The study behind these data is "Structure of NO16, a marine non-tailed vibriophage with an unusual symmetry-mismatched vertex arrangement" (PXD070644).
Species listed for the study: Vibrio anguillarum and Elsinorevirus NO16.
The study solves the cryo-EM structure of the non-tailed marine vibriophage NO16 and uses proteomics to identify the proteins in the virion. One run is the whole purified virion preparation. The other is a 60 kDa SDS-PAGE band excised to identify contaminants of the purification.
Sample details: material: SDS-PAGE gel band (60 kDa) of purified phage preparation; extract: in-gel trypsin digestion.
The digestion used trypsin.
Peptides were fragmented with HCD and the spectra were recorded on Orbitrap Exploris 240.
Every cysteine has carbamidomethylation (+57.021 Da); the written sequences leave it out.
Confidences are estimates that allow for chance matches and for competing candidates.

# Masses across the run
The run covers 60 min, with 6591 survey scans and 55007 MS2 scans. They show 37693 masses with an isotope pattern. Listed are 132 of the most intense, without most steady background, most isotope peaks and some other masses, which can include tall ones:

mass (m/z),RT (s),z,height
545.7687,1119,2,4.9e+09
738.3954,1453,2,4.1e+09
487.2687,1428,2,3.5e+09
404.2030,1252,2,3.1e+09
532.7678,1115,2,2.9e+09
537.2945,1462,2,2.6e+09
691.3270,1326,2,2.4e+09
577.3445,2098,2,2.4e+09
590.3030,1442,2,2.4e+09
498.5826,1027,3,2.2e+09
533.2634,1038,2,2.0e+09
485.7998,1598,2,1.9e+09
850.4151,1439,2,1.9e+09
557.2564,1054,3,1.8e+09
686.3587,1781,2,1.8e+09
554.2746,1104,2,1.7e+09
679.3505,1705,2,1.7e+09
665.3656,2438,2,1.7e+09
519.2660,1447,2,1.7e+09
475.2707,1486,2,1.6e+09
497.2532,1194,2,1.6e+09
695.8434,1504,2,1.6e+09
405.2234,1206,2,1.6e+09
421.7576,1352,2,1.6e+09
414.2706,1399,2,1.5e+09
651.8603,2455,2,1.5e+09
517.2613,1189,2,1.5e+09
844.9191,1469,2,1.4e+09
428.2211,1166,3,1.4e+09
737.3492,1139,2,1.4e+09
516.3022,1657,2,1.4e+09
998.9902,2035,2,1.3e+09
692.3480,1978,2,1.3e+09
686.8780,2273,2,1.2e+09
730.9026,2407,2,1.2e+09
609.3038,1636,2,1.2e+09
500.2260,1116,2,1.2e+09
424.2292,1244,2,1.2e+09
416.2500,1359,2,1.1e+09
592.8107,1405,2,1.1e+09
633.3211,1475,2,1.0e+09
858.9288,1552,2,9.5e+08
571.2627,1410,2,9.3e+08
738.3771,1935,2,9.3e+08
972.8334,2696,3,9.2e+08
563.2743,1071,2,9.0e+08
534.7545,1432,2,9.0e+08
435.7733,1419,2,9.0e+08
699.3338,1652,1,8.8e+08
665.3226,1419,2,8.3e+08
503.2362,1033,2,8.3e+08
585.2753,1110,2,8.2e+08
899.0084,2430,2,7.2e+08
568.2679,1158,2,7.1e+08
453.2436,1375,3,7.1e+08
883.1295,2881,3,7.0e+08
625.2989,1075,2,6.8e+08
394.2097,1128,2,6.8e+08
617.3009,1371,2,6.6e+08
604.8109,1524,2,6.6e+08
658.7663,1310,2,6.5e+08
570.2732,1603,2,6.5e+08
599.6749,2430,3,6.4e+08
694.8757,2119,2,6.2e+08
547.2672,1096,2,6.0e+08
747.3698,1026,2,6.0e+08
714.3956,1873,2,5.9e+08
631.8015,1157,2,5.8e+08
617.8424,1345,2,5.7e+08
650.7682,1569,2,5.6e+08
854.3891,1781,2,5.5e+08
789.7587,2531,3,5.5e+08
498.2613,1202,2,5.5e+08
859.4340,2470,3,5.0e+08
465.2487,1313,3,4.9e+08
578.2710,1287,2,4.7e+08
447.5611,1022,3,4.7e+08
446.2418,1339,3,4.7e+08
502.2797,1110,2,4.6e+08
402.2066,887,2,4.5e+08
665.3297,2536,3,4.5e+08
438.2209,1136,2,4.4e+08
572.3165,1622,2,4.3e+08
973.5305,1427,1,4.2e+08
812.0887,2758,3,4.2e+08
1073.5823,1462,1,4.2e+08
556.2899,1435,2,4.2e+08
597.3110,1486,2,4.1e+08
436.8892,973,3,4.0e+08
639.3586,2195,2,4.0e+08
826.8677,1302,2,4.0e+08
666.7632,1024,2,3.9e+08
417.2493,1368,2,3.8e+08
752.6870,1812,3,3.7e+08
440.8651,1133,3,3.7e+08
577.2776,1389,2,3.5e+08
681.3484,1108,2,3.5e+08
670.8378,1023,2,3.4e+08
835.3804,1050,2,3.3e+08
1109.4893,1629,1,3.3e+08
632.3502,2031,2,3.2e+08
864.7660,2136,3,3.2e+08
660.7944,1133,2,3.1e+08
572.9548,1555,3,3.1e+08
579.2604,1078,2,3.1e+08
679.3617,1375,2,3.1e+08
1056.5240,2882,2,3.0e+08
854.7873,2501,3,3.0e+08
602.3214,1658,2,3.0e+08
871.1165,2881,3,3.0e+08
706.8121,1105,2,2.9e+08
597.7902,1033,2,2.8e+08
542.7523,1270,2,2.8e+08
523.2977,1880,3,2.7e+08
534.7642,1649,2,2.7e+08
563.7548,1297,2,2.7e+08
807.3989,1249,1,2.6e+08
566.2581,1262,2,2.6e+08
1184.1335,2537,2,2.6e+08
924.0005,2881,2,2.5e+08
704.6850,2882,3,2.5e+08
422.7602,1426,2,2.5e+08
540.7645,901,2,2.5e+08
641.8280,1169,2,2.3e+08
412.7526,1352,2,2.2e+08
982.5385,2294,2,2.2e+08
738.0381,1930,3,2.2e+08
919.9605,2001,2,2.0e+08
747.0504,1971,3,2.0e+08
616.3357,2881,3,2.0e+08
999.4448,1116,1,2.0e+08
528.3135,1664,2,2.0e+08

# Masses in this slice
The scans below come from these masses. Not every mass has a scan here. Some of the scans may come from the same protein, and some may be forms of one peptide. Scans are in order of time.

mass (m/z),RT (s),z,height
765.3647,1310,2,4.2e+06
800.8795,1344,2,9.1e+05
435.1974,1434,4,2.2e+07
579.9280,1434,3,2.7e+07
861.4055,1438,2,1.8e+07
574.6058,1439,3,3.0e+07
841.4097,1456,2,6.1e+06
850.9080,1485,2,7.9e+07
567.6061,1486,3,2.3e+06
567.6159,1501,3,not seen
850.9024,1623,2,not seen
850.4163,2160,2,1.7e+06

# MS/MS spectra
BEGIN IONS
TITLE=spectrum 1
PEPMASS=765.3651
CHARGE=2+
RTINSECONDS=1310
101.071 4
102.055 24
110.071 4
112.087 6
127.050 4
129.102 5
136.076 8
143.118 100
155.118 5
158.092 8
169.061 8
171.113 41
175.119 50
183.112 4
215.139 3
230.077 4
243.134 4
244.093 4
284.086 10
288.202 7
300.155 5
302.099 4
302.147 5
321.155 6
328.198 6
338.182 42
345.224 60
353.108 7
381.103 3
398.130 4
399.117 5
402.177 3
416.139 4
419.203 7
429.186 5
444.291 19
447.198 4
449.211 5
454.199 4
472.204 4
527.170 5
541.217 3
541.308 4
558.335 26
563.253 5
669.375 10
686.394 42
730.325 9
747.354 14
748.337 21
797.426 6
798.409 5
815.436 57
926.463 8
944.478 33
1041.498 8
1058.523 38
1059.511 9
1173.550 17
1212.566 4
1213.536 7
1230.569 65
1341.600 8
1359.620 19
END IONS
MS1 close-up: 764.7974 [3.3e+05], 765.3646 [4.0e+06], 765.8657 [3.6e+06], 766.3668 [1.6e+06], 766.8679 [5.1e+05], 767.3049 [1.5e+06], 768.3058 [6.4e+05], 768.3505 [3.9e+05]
Call: GLEGDNEEQNVGIR
Confidence in the match: 0.99
Peak annotations:
- imm(Q), 101.07
- imm(E), 102.06
- imm(R-NH3), 112.09
- a2, 143.12
- y1-NH3, 158.09
- b2, 171.11
- y1, 175.12
- int LE-CO, 215.14
- int DN, 230.08
- int LE, 243.13
- int NE, 244.09
- int EGD-H2O, 284.09
- y2, 288.20
- b3, 300.16
- int EGD, 302.10
- y3-NH3, 328.20
- y3, 345.22
- int EGDN, 416.14
- y4, 444.29
- b5, 472.20
- y5-NH3, 541.31
- y5, 558.34
- y6, 686.39
- y7-H2O, 797.43
- y7-NH3, 798.41
- y7, 815.44
- y8-H2O, 926.46
- y8, 944.48
- y9-NH3, 1041.50
- y9, 1058.52
- y10, 1173.55
- y11-H2O, 1212.57
- y11-NH3, 1213.54
- y11, 1230.57
- y12-H2O, 1341.60
- y12, 1359.62

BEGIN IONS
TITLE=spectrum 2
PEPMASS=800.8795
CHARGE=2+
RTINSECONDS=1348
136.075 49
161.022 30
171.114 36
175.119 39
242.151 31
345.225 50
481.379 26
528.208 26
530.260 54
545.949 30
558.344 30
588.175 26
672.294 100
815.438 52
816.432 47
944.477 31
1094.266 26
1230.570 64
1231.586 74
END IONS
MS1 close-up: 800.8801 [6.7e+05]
Compared with scan 1, this peptide measures about 71.03 Da heavier. Shared peaks include scan 1's y1, y3, y5, y7, y8 and y11.
Call: AGLEGDNEEQNVGIR
Confidence in the match: 0.99
Peak annotations:
- y1, 175.12
- b3, 242.15
- y3, 345.23
- y5, 558.34
- y7, 815.44
- y8, 944.48
- y11, 1230.57

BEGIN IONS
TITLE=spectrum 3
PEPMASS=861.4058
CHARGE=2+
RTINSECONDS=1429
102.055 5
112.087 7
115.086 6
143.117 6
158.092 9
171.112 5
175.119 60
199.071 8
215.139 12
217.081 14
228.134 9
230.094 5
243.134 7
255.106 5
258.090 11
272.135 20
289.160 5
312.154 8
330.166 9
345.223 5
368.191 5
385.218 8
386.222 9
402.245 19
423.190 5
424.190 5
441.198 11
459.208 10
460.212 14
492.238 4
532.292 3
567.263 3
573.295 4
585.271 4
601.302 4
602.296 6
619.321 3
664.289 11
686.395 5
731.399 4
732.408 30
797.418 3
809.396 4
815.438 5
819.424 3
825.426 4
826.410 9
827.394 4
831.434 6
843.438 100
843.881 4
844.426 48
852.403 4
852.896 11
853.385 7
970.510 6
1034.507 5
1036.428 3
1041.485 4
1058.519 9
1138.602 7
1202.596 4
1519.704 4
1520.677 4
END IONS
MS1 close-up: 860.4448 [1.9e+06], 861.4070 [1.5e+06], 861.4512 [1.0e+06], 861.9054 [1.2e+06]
Against scan 2, this peptide measures about 121.05 Da heavier. Recurring here: scan 2's y1, y3 and y7.
Call: VAGLEGDNEEQNVGIR with a sodium ion in place of a proton (+21.982 Da) (unlocalised)
Confidence in the match: 0.90
Peak annotations:
- imm(E), 102.06
- imm(R-NH3), 112.09
- a2, 143.12
- y1-NH3, 158.09
- b2, 171.11
- y1, 175.12
- b3, 228.13
- y3, 345.22
- b5, 492.24
- b7, 664.29
- y6, 686.40
- y7-H2O, 797.42
- y7, 815.44
- prec-H2O 2+, 852.40
- prec-NH3 2+, 852.90
- b10, 1036.43
- y9-NH3, 1041.49
- y9, 1058.52

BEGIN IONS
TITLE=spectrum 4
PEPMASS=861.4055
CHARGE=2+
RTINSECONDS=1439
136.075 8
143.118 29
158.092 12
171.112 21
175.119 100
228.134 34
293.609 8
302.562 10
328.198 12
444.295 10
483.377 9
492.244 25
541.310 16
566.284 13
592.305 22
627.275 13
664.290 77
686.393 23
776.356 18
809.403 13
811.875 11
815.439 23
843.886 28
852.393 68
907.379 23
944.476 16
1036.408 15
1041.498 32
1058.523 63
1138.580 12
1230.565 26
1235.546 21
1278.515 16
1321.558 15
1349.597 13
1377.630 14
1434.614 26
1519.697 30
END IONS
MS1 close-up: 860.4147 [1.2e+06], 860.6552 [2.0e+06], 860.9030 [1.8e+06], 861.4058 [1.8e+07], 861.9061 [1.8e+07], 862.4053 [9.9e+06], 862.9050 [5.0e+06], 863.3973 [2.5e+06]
Same precursor as scan 3 and at about the same time. Recurring here: that scan's b3, b5, b7, b10, y1, y6, y7 and y9.
Call: VAGLEGDNEEQNVGIR with a sodium ion in place of a proton (+21.982 Da) (unlocalised)
Confidence in the match: 0.90
Peak annotations:
- a2, 143.12
- y1-NH3, 158.09
- b2, 171.11
- y1, 175.12
- b3, 228.13
- y3-NH3, 328.20
- y4, 444.30
- b5, 492.24
- y5-NH3, 541.31
- b7, 664.29
- y6, 686.39
- y14 2+, 776.36
- y15 2+, 811.88
- y7, 815.44
- prec-H2O 2+, 852.39
- b9, 907.38
- y8, 944.48
- b10, 1036.41
- y9-NH3, 1041.50
- y9, 1058.52
- y11, 1230.57
- b12, 1278.52
- b14, 1434.61

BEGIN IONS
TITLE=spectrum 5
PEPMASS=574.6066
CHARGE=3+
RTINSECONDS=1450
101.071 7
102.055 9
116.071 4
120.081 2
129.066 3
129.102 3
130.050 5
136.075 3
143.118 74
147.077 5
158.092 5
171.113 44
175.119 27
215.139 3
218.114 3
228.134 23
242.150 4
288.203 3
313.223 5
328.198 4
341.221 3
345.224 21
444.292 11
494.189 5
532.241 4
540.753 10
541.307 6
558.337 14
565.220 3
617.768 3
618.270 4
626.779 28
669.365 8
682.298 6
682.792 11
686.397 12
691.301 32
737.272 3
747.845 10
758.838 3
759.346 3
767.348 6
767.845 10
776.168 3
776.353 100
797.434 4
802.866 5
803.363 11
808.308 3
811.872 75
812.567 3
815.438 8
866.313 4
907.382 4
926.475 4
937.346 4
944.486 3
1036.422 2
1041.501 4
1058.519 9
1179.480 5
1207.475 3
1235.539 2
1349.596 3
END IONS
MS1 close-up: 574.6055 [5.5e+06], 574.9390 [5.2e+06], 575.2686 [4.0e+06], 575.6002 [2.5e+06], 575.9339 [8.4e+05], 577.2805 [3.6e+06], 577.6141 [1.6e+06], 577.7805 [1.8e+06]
The same neutral mass as scan 3, in a different charge state and at about the same time. A modification may sit on another residue here, which would move the fragments between the two sites. Shared peaks include that scan's b2, b3, b10, y1, y3, y6, y7 and y9.
Call: VAGLEGDNEEQNVGIR and a sodium ion in place of a proton (+21.982 Da), position not fixed by the fragments
Confidence in the match: 0.90
Peak annotations:
- imm(Q), 101.07
- imm(E), 102.06
- int AG, 129.07
- a2, 143.12
- y1-NH3, 158.09
- b2, 171.11
- y1, 175.12
- b3, 228.13
- int AGL, 242.15
- y2, 288.20
- a4, 313.22
- y3-NH3, 328.20
- b4, 341.22
- y3, 345.22
- y4, 444.29
- y5-NH3, 541.31
- y5, 558.34
- y11-H2O 2+, 617.77
- y11-NH3 2+, 618.27
- y11 2+, 626.78
- y6-NH3, 669.37
- y12-H2O 2+, 682.30
- y12-NH3 2+, 682.79
- y6, 686.40
- y12 2+, 691.30
- y13 2+, 747.85
- y14-H2O 2+, 767.35
- y14-NH3 2+, 767.85
- y14 2+, 776.35
- y7-H2O, 797.43
- y15-H2O 2+, 802.87
- y15-NH3 2+, 803.36
- y15 2+, 811.87
- y7, 815.44
- b9, 907.38
- y8-H2O, 926.48
- y8, 944.49
- b10, 1036.42
- y9-NH3, 1041.50
- y9, 1058.52
- y11-NH3, 1235.54

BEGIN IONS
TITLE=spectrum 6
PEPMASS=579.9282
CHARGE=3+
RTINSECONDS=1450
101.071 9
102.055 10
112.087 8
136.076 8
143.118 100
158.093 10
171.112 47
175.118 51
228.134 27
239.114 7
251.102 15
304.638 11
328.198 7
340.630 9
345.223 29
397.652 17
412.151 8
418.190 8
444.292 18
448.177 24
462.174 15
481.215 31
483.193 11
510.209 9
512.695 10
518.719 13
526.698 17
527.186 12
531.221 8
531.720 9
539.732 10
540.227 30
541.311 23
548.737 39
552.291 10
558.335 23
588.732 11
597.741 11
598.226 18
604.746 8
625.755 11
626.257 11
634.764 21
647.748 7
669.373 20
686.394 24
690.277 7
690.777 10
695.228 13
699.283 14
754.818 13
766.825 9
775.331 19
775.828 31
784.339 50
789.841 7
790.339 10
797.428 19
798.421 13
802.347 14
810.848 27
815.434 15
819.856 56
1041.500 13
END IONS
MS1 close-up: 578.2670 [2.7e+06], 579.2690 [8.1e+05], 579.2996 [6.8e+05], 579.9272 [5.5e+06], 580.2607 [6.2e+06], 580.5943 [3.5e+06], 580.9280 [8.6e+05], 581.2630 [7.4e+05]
Relative to scan 5, this peptide measures about 15.96 Da heavier. The peaks in common include scan 5's b2, b3, y1, y3, y4, y5, y6 and y7. Shifted by that mass, divided by the ion's charge: scan 5's y11 2+ to 634.76, y12 2+ to 699.28, y14 2+ to 784.34, y15 2+ to 819.86.
Call: VAGLEGDNEEQNVGIR with a calcium ion in place of two protons (+37.947 Da) (unlocalised)
Confidence in the match: 0.90
Peak annotations:
- imm(Q), 101.07
- imm(E), 102.06
- imm(R-NH3), 112.09
- a2, 143.12
- y1-NH3, 158.09
- b2, 171.11
- y1, 175.12
- b3, 228.13
- y3-NH3, 328.20
- y3, 345.22
- y4, 444.29
- y5-NH3, 541.31
- y5, 558.34
- y10-NH3 2+, 597.74
- y11-H2O 2+, 625.76
- y11-H2O 2+ iso1, 626.26
- y11 2+, 634.76
- y6-NH3, 669.37
- y6, 686.39
- y12-H2O 2+, 690.28
- y12-NH3 2+, 690.78
- y12 2+, 699.28
- y14-H2O 2+, 775.33
- y14-NH3 2+, 775.83
- y14 2+, 784.34
- y7-H2O, 797.43
- y15-H2O 2+, 810.85
- y7, 815.43
- y15 2+, 819.86
- y9-NH3, 1041.50

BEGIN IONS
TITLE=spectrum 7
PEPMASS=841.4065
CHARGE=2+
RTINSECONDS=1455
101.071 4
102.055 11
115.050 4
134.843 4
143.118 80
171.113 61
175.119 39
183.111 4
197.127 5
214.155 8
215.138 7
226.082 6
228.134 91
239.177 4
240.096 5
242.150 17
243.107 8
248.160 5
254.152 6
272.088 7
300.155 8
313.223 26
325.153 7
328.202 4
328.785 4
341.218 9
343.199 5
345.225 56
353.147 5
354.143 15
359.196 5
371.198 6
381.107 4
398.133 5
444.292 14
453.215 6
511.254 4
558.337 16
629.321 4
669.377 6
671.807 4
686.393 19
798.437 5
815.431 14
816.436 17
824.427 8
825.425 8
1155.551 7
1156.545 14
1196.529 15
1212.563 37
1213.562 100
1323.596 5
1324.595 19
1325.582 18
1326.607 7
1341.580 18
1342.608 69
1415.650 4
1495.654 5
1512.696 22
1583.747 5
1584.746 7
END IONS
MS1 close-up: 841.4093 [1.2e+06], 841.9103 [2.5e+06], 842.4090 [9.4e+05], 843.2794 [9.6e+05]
Against scan 4, this peptide measures about 40.00 Da lighter. Shared peaks include scan 4's b2, b3, y1, y4, y6 and y7.
Call: VAGLEGD[Dehydrated]NEEQNVGIR
Confidence in the match: 0.55
Alternatives: VAGLEGDNE[Dehydrated]EQNVGIR, 0.30
Localization is not certain.
Peak annotations for the first candidate:
- imm(Q), 101.07
- imm(E), 102.06
- a2, 143.12
- b2, 171.11
- y1, 175.12
- b3, 228.13
- int AGL, 242.15
- int QN, 243.11
- int GLE, 300.16
- a4, 313.22
- y3-NH3, 328.20
- b4, 341.22
- y3, 345.23
- int EGD[Dehydrated]N, 398.13
- y4, 444.29
- y5, 558.34
- y6, 686.39
- y7, 815.43
- y11, 1212.56
- y12-H2O, 1323.60

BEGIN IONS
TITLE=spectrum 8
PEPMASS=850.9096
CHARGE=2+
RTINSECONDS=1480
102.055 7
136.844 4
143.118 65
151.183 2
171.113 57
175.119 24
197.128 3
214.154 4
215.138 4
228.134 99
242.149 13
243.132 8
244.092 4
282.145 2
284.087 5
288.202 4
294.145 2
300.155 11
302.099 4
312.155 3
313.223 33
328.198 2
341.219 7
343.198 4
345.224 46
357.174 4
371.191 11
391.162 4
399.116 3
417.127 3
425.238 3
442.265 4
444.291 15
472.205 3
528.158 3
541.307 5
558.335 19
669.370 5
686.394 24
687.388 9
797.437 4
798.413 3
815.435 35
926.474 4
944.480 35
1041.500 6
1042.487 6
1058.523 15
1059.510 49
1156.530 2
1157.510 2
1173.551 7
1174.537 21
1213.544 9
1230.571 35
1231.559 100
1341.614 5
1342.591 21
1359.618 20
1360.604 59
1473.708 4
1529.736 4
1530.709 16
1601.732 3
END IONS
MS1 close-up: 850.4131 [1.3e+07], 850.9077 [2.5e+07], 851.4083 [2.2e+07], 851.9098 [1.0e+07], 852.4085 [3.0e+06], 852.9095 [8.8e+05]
Compared with scan 4, the neutral mass is about 20.99 Da lighter. Shared peaks include that scan's b2, b3, y1, y4, y6, y7 and y8.
Call: VAGLEGDN[Deamidated]EEQNVGIR
Confidence in the match: 0.98
Peak annotations:
- imm(E), 102.06
- a2, 143.12
- b2, 171.11
- y1, 175.12
- int LE-CO, 215.14
- b3, 228.13
- int AGL, 242.15
- int LE, 243.13
- int GLE-H2O, 282.15
- int EGD-H2O, 284.09
- y2, 288.20
- int GLE, 300.16
- int EGD, 302.10
- a4, 313.22
- y3-NH3, 328.20
- b4, 341.22
- y3, 345.22
- int GLEG, 357.17
- int AGLE, 371.19
- int EGDN[Deamidated], 417.13
- y4, 444.29
- y5-NH3, 541.31
- y5, 558.34
- y6-NH3, 669.37
- y6, 686.39
- y7-H2O, 797.44
- y7-NH3, 798.41
- y7, 815.44
- y8-H2O, 926.47
- y8, 944.48
- y9-H2O, 1041.50
- y9-NH3, 1042.49
- y9, 1059.51
- y10-H2O, 1156.53
- y10-NH3, 1157.51
- y10, 1174.54
- y11-H2O, 1213.54
- y11, 1231.56
- y12-H2O, 1342.59
- y12, 1360.60
- y14, 1530.71
- y15, 1601.73

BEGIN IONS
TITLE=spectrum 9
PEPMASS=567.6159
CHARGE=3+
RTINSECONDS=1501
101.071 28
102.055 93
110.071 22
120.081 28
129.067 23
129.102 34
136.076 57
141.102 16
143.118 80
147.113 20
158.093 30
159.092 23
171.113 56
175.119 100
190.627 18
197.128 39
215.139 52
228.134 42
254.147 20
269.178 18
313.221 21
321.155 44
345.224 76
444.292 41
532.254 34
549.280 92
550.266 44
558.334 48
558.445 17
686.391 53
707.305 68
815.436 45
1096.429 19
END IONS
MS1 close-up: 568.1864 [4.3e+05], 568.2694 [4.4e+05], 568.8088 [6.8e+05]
Call: VAGLEGDNEEQNVGIR picked at isotope +1
Confidence in the match: 0.99
Peak annotations:
- imm(Q), 101.07
- imm(E), 102.06
- int AG, 129.07
- a2, 143.12
- y1-NH3, 158.09
- b2, 171.11
- y1, 175.12
- b3, 228.13
- y3, 345.22
- y4, 444.29
- y5, 558.33
- y6, 686.39
- y7, 815.44

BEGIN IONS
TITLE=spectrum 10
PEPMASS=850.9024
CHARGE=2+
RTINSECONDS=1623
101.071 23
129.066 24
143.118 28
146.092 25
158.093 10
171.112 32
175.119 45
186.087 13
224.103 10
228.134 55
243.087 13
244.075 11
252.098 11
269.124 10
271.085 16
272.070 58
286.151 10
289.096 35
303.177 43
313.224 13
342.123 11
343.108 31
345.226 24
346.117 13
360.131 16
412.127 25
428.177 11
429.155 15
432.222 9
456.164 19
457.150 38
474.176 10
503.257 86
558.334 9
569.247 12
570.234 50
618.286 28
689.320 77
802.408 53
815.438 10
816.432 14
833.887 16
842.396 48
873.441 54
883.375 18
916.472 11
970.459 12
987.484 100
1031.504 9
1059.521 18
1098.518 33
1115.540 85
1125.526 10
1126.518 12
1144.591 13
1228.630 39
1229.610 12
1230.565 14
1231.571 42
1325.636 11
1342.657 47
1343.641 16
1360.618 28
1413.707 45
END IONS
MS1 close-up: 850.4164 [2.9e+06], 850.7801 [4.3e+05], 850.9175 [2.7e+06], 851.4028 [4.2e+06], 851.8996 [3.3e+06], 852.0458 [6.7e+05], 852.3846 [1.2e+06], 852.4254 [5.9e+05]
Same precursor as scan 8, but 2 min later. A modification may sit on another residue here, which would move the fragments between the two sites. Shared peaks include scan 8's b2, b3, y1, y3, y5, y9, y11 and y12.
Call: VAGLEGDNEEQ[Deamidated]NVGIR
Confidence in the match: 0.60
Alternatives: VAGLEGDN[Deamidated]EEQNVGIR, 0.30; VAGLEGDNEEQN[Deamidated]VGIR, 0.05
Localization is not certain.
Peak annotations for the first candidate:
- a2, 143.12
- y1-NH3, 158.09
- b2, 171.11
- y1, 175.12
- b3, 228.13
- y3, 345.23
- y5, 558.33
- y7, 816.43
- prec-NH3 2+, 842.40
- y9, 1059.52
- y11, 1231.57
- y12, 1360.62

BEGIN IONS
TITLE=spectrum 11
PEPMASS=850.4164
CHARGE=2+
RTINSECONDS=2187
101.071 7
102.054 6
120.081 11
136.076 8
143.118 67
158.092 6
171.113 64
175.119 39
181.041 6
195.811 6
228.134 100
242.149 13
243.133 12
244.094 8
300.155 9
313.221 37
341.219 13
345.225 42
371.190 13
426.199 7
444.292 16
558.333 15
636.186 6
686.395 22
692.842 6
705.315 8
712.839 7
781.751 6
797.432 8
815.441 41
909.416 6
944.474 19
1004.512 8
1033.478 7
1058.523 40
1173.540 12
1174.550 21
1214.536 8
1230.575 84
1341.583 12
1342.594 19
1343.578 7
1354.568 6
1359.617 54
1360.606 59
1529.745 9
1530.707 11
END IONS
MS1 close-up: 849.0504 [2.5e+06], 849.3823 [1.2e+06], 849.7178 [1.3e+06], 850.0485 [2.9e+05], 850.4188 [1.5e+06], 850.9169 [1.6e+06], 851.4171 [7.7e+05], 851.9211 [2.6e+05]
Compared with scan 8, the neutral mass is about 0.99 Da lighter. The peaks in common include that scan's b4, y1, y3, y4, y5, y6, y7 and y8. Moved by the same mass: that scan's y9 to 1058.52, y10 to 1173.54, y11 to 1230.58, y12 to 1359.62.
Call: VAGLEGDNEEQNVGIR
Confidence in the match: 0.99
Peak annotations:
- imm(Q), 101.07
- imm(E), 102.05
- a2, 143.12
- y1-NH3, 158.09
- b2, 171.11
- y1, 175.12
- b3, 228.13
- int AGL, 242.15
- int LE, 243.13
- int NE, 244.09
- int GLE, 300.16
- a4, 313.22
- b4, 341.22
- y3, 345.23
- int AGLE, 371.19
- y4, 444.29
- y5, 558.33
- y6, 686.40
- y7-H2O, 797.43
- y7, 815.44
- y8, 944.47
- y9, 1058.52
- y10, 1173.54
- y11, 1230.58
- y12-NH3, 1342.59
- y12, 1359.62

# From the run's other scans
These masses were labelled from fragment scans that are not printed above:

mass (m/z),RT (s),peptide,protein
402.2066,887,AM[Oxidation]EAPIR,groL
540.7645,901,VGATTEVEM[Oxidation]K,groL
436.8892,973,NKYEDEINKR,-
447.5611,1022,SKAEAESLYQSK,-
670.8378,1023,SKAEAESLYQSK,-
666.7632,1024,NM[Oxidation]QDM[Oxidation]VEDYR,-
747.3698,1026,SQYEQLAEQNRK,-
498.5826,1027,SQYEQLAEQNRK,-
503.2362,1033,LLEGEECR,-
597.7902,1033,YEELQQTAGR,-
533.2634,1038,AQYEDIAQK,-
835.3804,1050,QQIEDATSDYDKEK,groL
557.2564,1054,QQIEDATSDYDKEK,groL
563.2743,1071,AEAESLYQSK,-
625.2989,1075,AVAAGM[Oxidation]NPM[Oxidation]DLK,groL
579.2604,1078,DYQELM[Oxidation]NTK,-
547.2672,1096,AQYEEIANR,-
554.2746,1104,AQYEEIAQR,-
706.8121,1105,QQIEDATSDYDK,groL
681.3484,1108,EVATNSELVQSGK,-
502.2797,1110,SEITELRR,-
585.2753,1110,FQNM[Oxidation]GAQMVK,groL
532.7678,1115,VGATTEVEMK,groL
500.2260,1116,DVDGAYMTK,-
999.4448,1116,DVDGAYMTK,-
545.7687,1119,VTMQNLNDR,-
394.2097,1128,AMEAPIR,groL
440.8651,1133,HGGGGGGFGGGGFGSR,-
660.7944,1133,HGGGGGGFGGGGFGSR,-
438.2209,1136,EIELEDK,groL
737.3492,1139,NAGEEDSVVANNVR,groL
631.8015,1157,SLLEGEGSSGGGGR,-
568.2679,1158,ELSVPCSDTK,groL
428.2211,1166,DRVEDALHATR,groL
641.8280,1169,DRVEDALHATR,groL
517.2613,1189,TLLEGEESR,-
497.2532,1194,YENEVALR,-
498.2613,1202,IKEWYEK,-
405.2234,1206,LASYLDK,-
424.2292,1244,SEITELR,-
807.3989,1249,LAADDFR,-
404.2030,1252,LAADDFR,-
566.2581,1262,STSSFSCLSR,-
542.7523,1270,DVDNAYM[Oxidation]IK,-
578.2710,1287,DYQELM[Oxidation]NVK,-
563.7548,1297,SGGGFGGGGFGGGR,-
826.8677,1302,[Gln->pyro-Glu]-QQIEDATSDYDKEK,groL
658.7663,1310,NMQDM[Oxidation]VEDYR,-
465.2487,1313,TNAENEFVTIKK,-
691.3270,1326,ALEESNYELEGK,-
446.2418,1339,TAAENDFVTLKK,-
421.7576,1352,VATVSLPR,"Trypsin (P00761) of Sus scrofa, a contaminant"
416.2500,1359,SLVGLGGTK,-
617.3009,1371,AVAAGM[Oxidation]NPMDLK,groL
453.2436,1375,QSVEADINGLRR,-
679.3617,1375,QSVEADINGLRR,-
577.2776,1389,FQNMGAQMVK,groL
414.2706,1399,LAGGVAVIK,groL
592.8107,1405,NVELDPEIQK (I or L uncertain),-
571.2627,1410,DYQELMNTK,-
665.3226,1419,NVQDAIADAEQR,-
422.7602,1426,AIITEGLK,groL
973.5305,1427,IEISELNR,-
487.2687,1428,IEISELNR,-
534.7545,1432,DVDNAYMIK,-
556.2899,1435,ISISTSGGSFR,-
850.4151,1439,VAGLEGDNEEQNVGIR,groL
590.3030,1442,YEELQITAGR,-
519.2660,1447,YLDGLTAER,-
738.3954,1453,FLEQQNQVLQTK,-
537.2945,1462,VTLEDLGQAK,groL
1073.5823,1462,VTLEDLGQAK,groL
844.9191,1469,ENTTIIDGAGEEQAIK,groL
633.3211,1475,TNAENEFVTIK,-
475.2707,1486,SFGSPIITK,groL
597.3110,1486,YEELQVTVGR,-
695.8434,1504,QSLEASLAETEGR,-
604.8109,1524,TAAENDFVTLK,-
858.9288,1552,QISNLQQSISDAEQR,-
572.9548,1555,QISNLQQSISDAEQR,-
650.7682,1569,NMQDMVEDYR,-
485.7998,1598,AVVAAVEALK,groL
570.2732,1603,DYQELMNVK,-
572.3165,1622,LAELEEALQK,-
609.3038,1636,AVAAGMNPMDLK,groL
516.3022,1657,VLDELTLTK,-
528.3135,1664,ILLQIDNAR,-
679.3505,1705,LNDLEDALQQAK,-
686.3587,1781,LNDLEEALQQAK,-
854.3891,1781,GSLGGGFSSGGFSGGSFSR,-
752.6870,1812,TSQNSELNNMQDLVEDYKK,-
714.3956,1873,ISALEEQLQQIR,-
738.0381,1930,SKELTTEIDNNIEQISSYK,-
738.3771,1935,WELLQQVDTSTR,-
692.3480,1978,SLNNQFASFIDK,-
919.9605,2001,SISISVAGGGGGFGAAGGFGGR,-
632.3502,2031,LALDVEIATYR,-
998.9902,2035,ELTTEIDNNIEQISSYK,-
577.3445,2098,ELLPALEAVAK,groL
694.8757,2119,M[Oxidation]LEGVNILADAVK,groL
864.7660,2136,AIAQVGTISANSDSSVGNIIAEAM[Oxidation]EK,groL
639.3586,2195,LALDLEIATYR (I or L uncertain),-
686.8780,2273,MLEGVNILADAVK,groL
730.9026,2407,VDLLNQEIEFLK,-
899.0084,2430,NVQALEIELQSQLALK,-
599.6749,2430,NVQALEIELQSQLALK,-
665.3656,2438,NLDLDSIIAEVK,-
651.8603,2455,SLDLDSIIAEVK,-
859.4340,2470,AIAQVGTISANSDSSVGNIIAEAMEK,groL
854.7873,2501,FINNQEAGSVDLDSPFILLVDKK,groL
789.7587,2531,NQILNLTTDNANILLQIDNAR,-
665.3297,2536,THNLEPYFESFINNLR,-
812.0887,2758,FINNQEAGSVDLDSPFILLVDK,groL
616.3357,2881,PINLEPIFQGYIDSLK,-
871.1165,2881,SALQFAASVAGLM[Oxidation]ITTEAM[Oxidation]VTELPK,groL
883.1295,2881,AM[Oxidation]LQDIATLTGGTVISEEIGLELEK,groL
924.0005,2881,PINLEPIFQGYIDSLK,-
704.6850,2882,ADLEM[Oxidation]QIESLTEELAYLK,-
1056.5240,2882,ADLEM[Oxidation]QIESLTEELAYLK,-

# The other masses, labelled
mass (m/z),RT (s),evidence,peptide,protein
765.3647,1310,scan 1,GLEGDNEEQNVGIR,groL
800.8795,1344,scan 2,AGLEGDNEEQNVGIR,groL
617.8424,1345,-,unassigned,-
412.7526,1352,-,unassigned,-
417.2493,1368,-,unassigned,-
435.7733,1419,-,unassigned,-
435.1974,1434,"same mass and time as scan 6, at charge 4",VAGLEGDNEEQNVGIR + a calcium ion in place of two protons (+37.947 Da) (site open),groL
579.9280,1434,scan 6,VAGLEGDNEEQNVGIR + a calcium ion in place of two protons (+37.947 Da) (site open),groL
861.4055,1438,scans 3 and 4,VAGLEGDNEEQNVGIR + a sodium ion in place of a proton (+21.982 Da) (site open),groL
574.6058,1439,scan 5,"VAGLEGDNEEQNVGIR plus a sodium ion in place of a proton (+21.982 Da), site not determined",groL
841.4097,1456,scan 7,VAGLEGD[Dehydrated]NEEQNVGIR (site uncertain),groL
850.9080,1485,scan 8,VAGLEGDN[Deamidated]EEQNVGIR,groL
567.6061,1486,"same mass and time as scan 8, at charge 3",VAGLEGDN[Deamidated]EEQNVGIR,groL
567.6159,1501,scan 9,VAGLEGDNEEQNVGIR picked at isotope +1,groL
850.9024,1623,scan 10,VAGLEGDNEEQ[Deamidated]NVGIR (site uncertain),groL
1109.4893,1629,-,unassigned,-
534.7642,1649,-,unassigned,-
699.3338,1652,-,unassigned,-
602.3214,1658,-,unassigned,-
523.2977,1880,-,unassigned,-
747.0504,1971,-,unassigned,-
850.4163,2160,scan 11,VAGLEGDNEEQNVGIR,groL
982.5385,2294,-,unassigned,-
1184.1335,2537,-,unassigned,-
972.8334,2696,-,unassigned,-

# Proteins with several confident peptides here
- Scans 1, 2, 3, 4, 5, 6, 7, 8, 9, 10 and 11: 3 peptides of Chaperonin GroEL (groL, A0ABD4KMS5). These scans cover residues 426-441 of its 544 residues.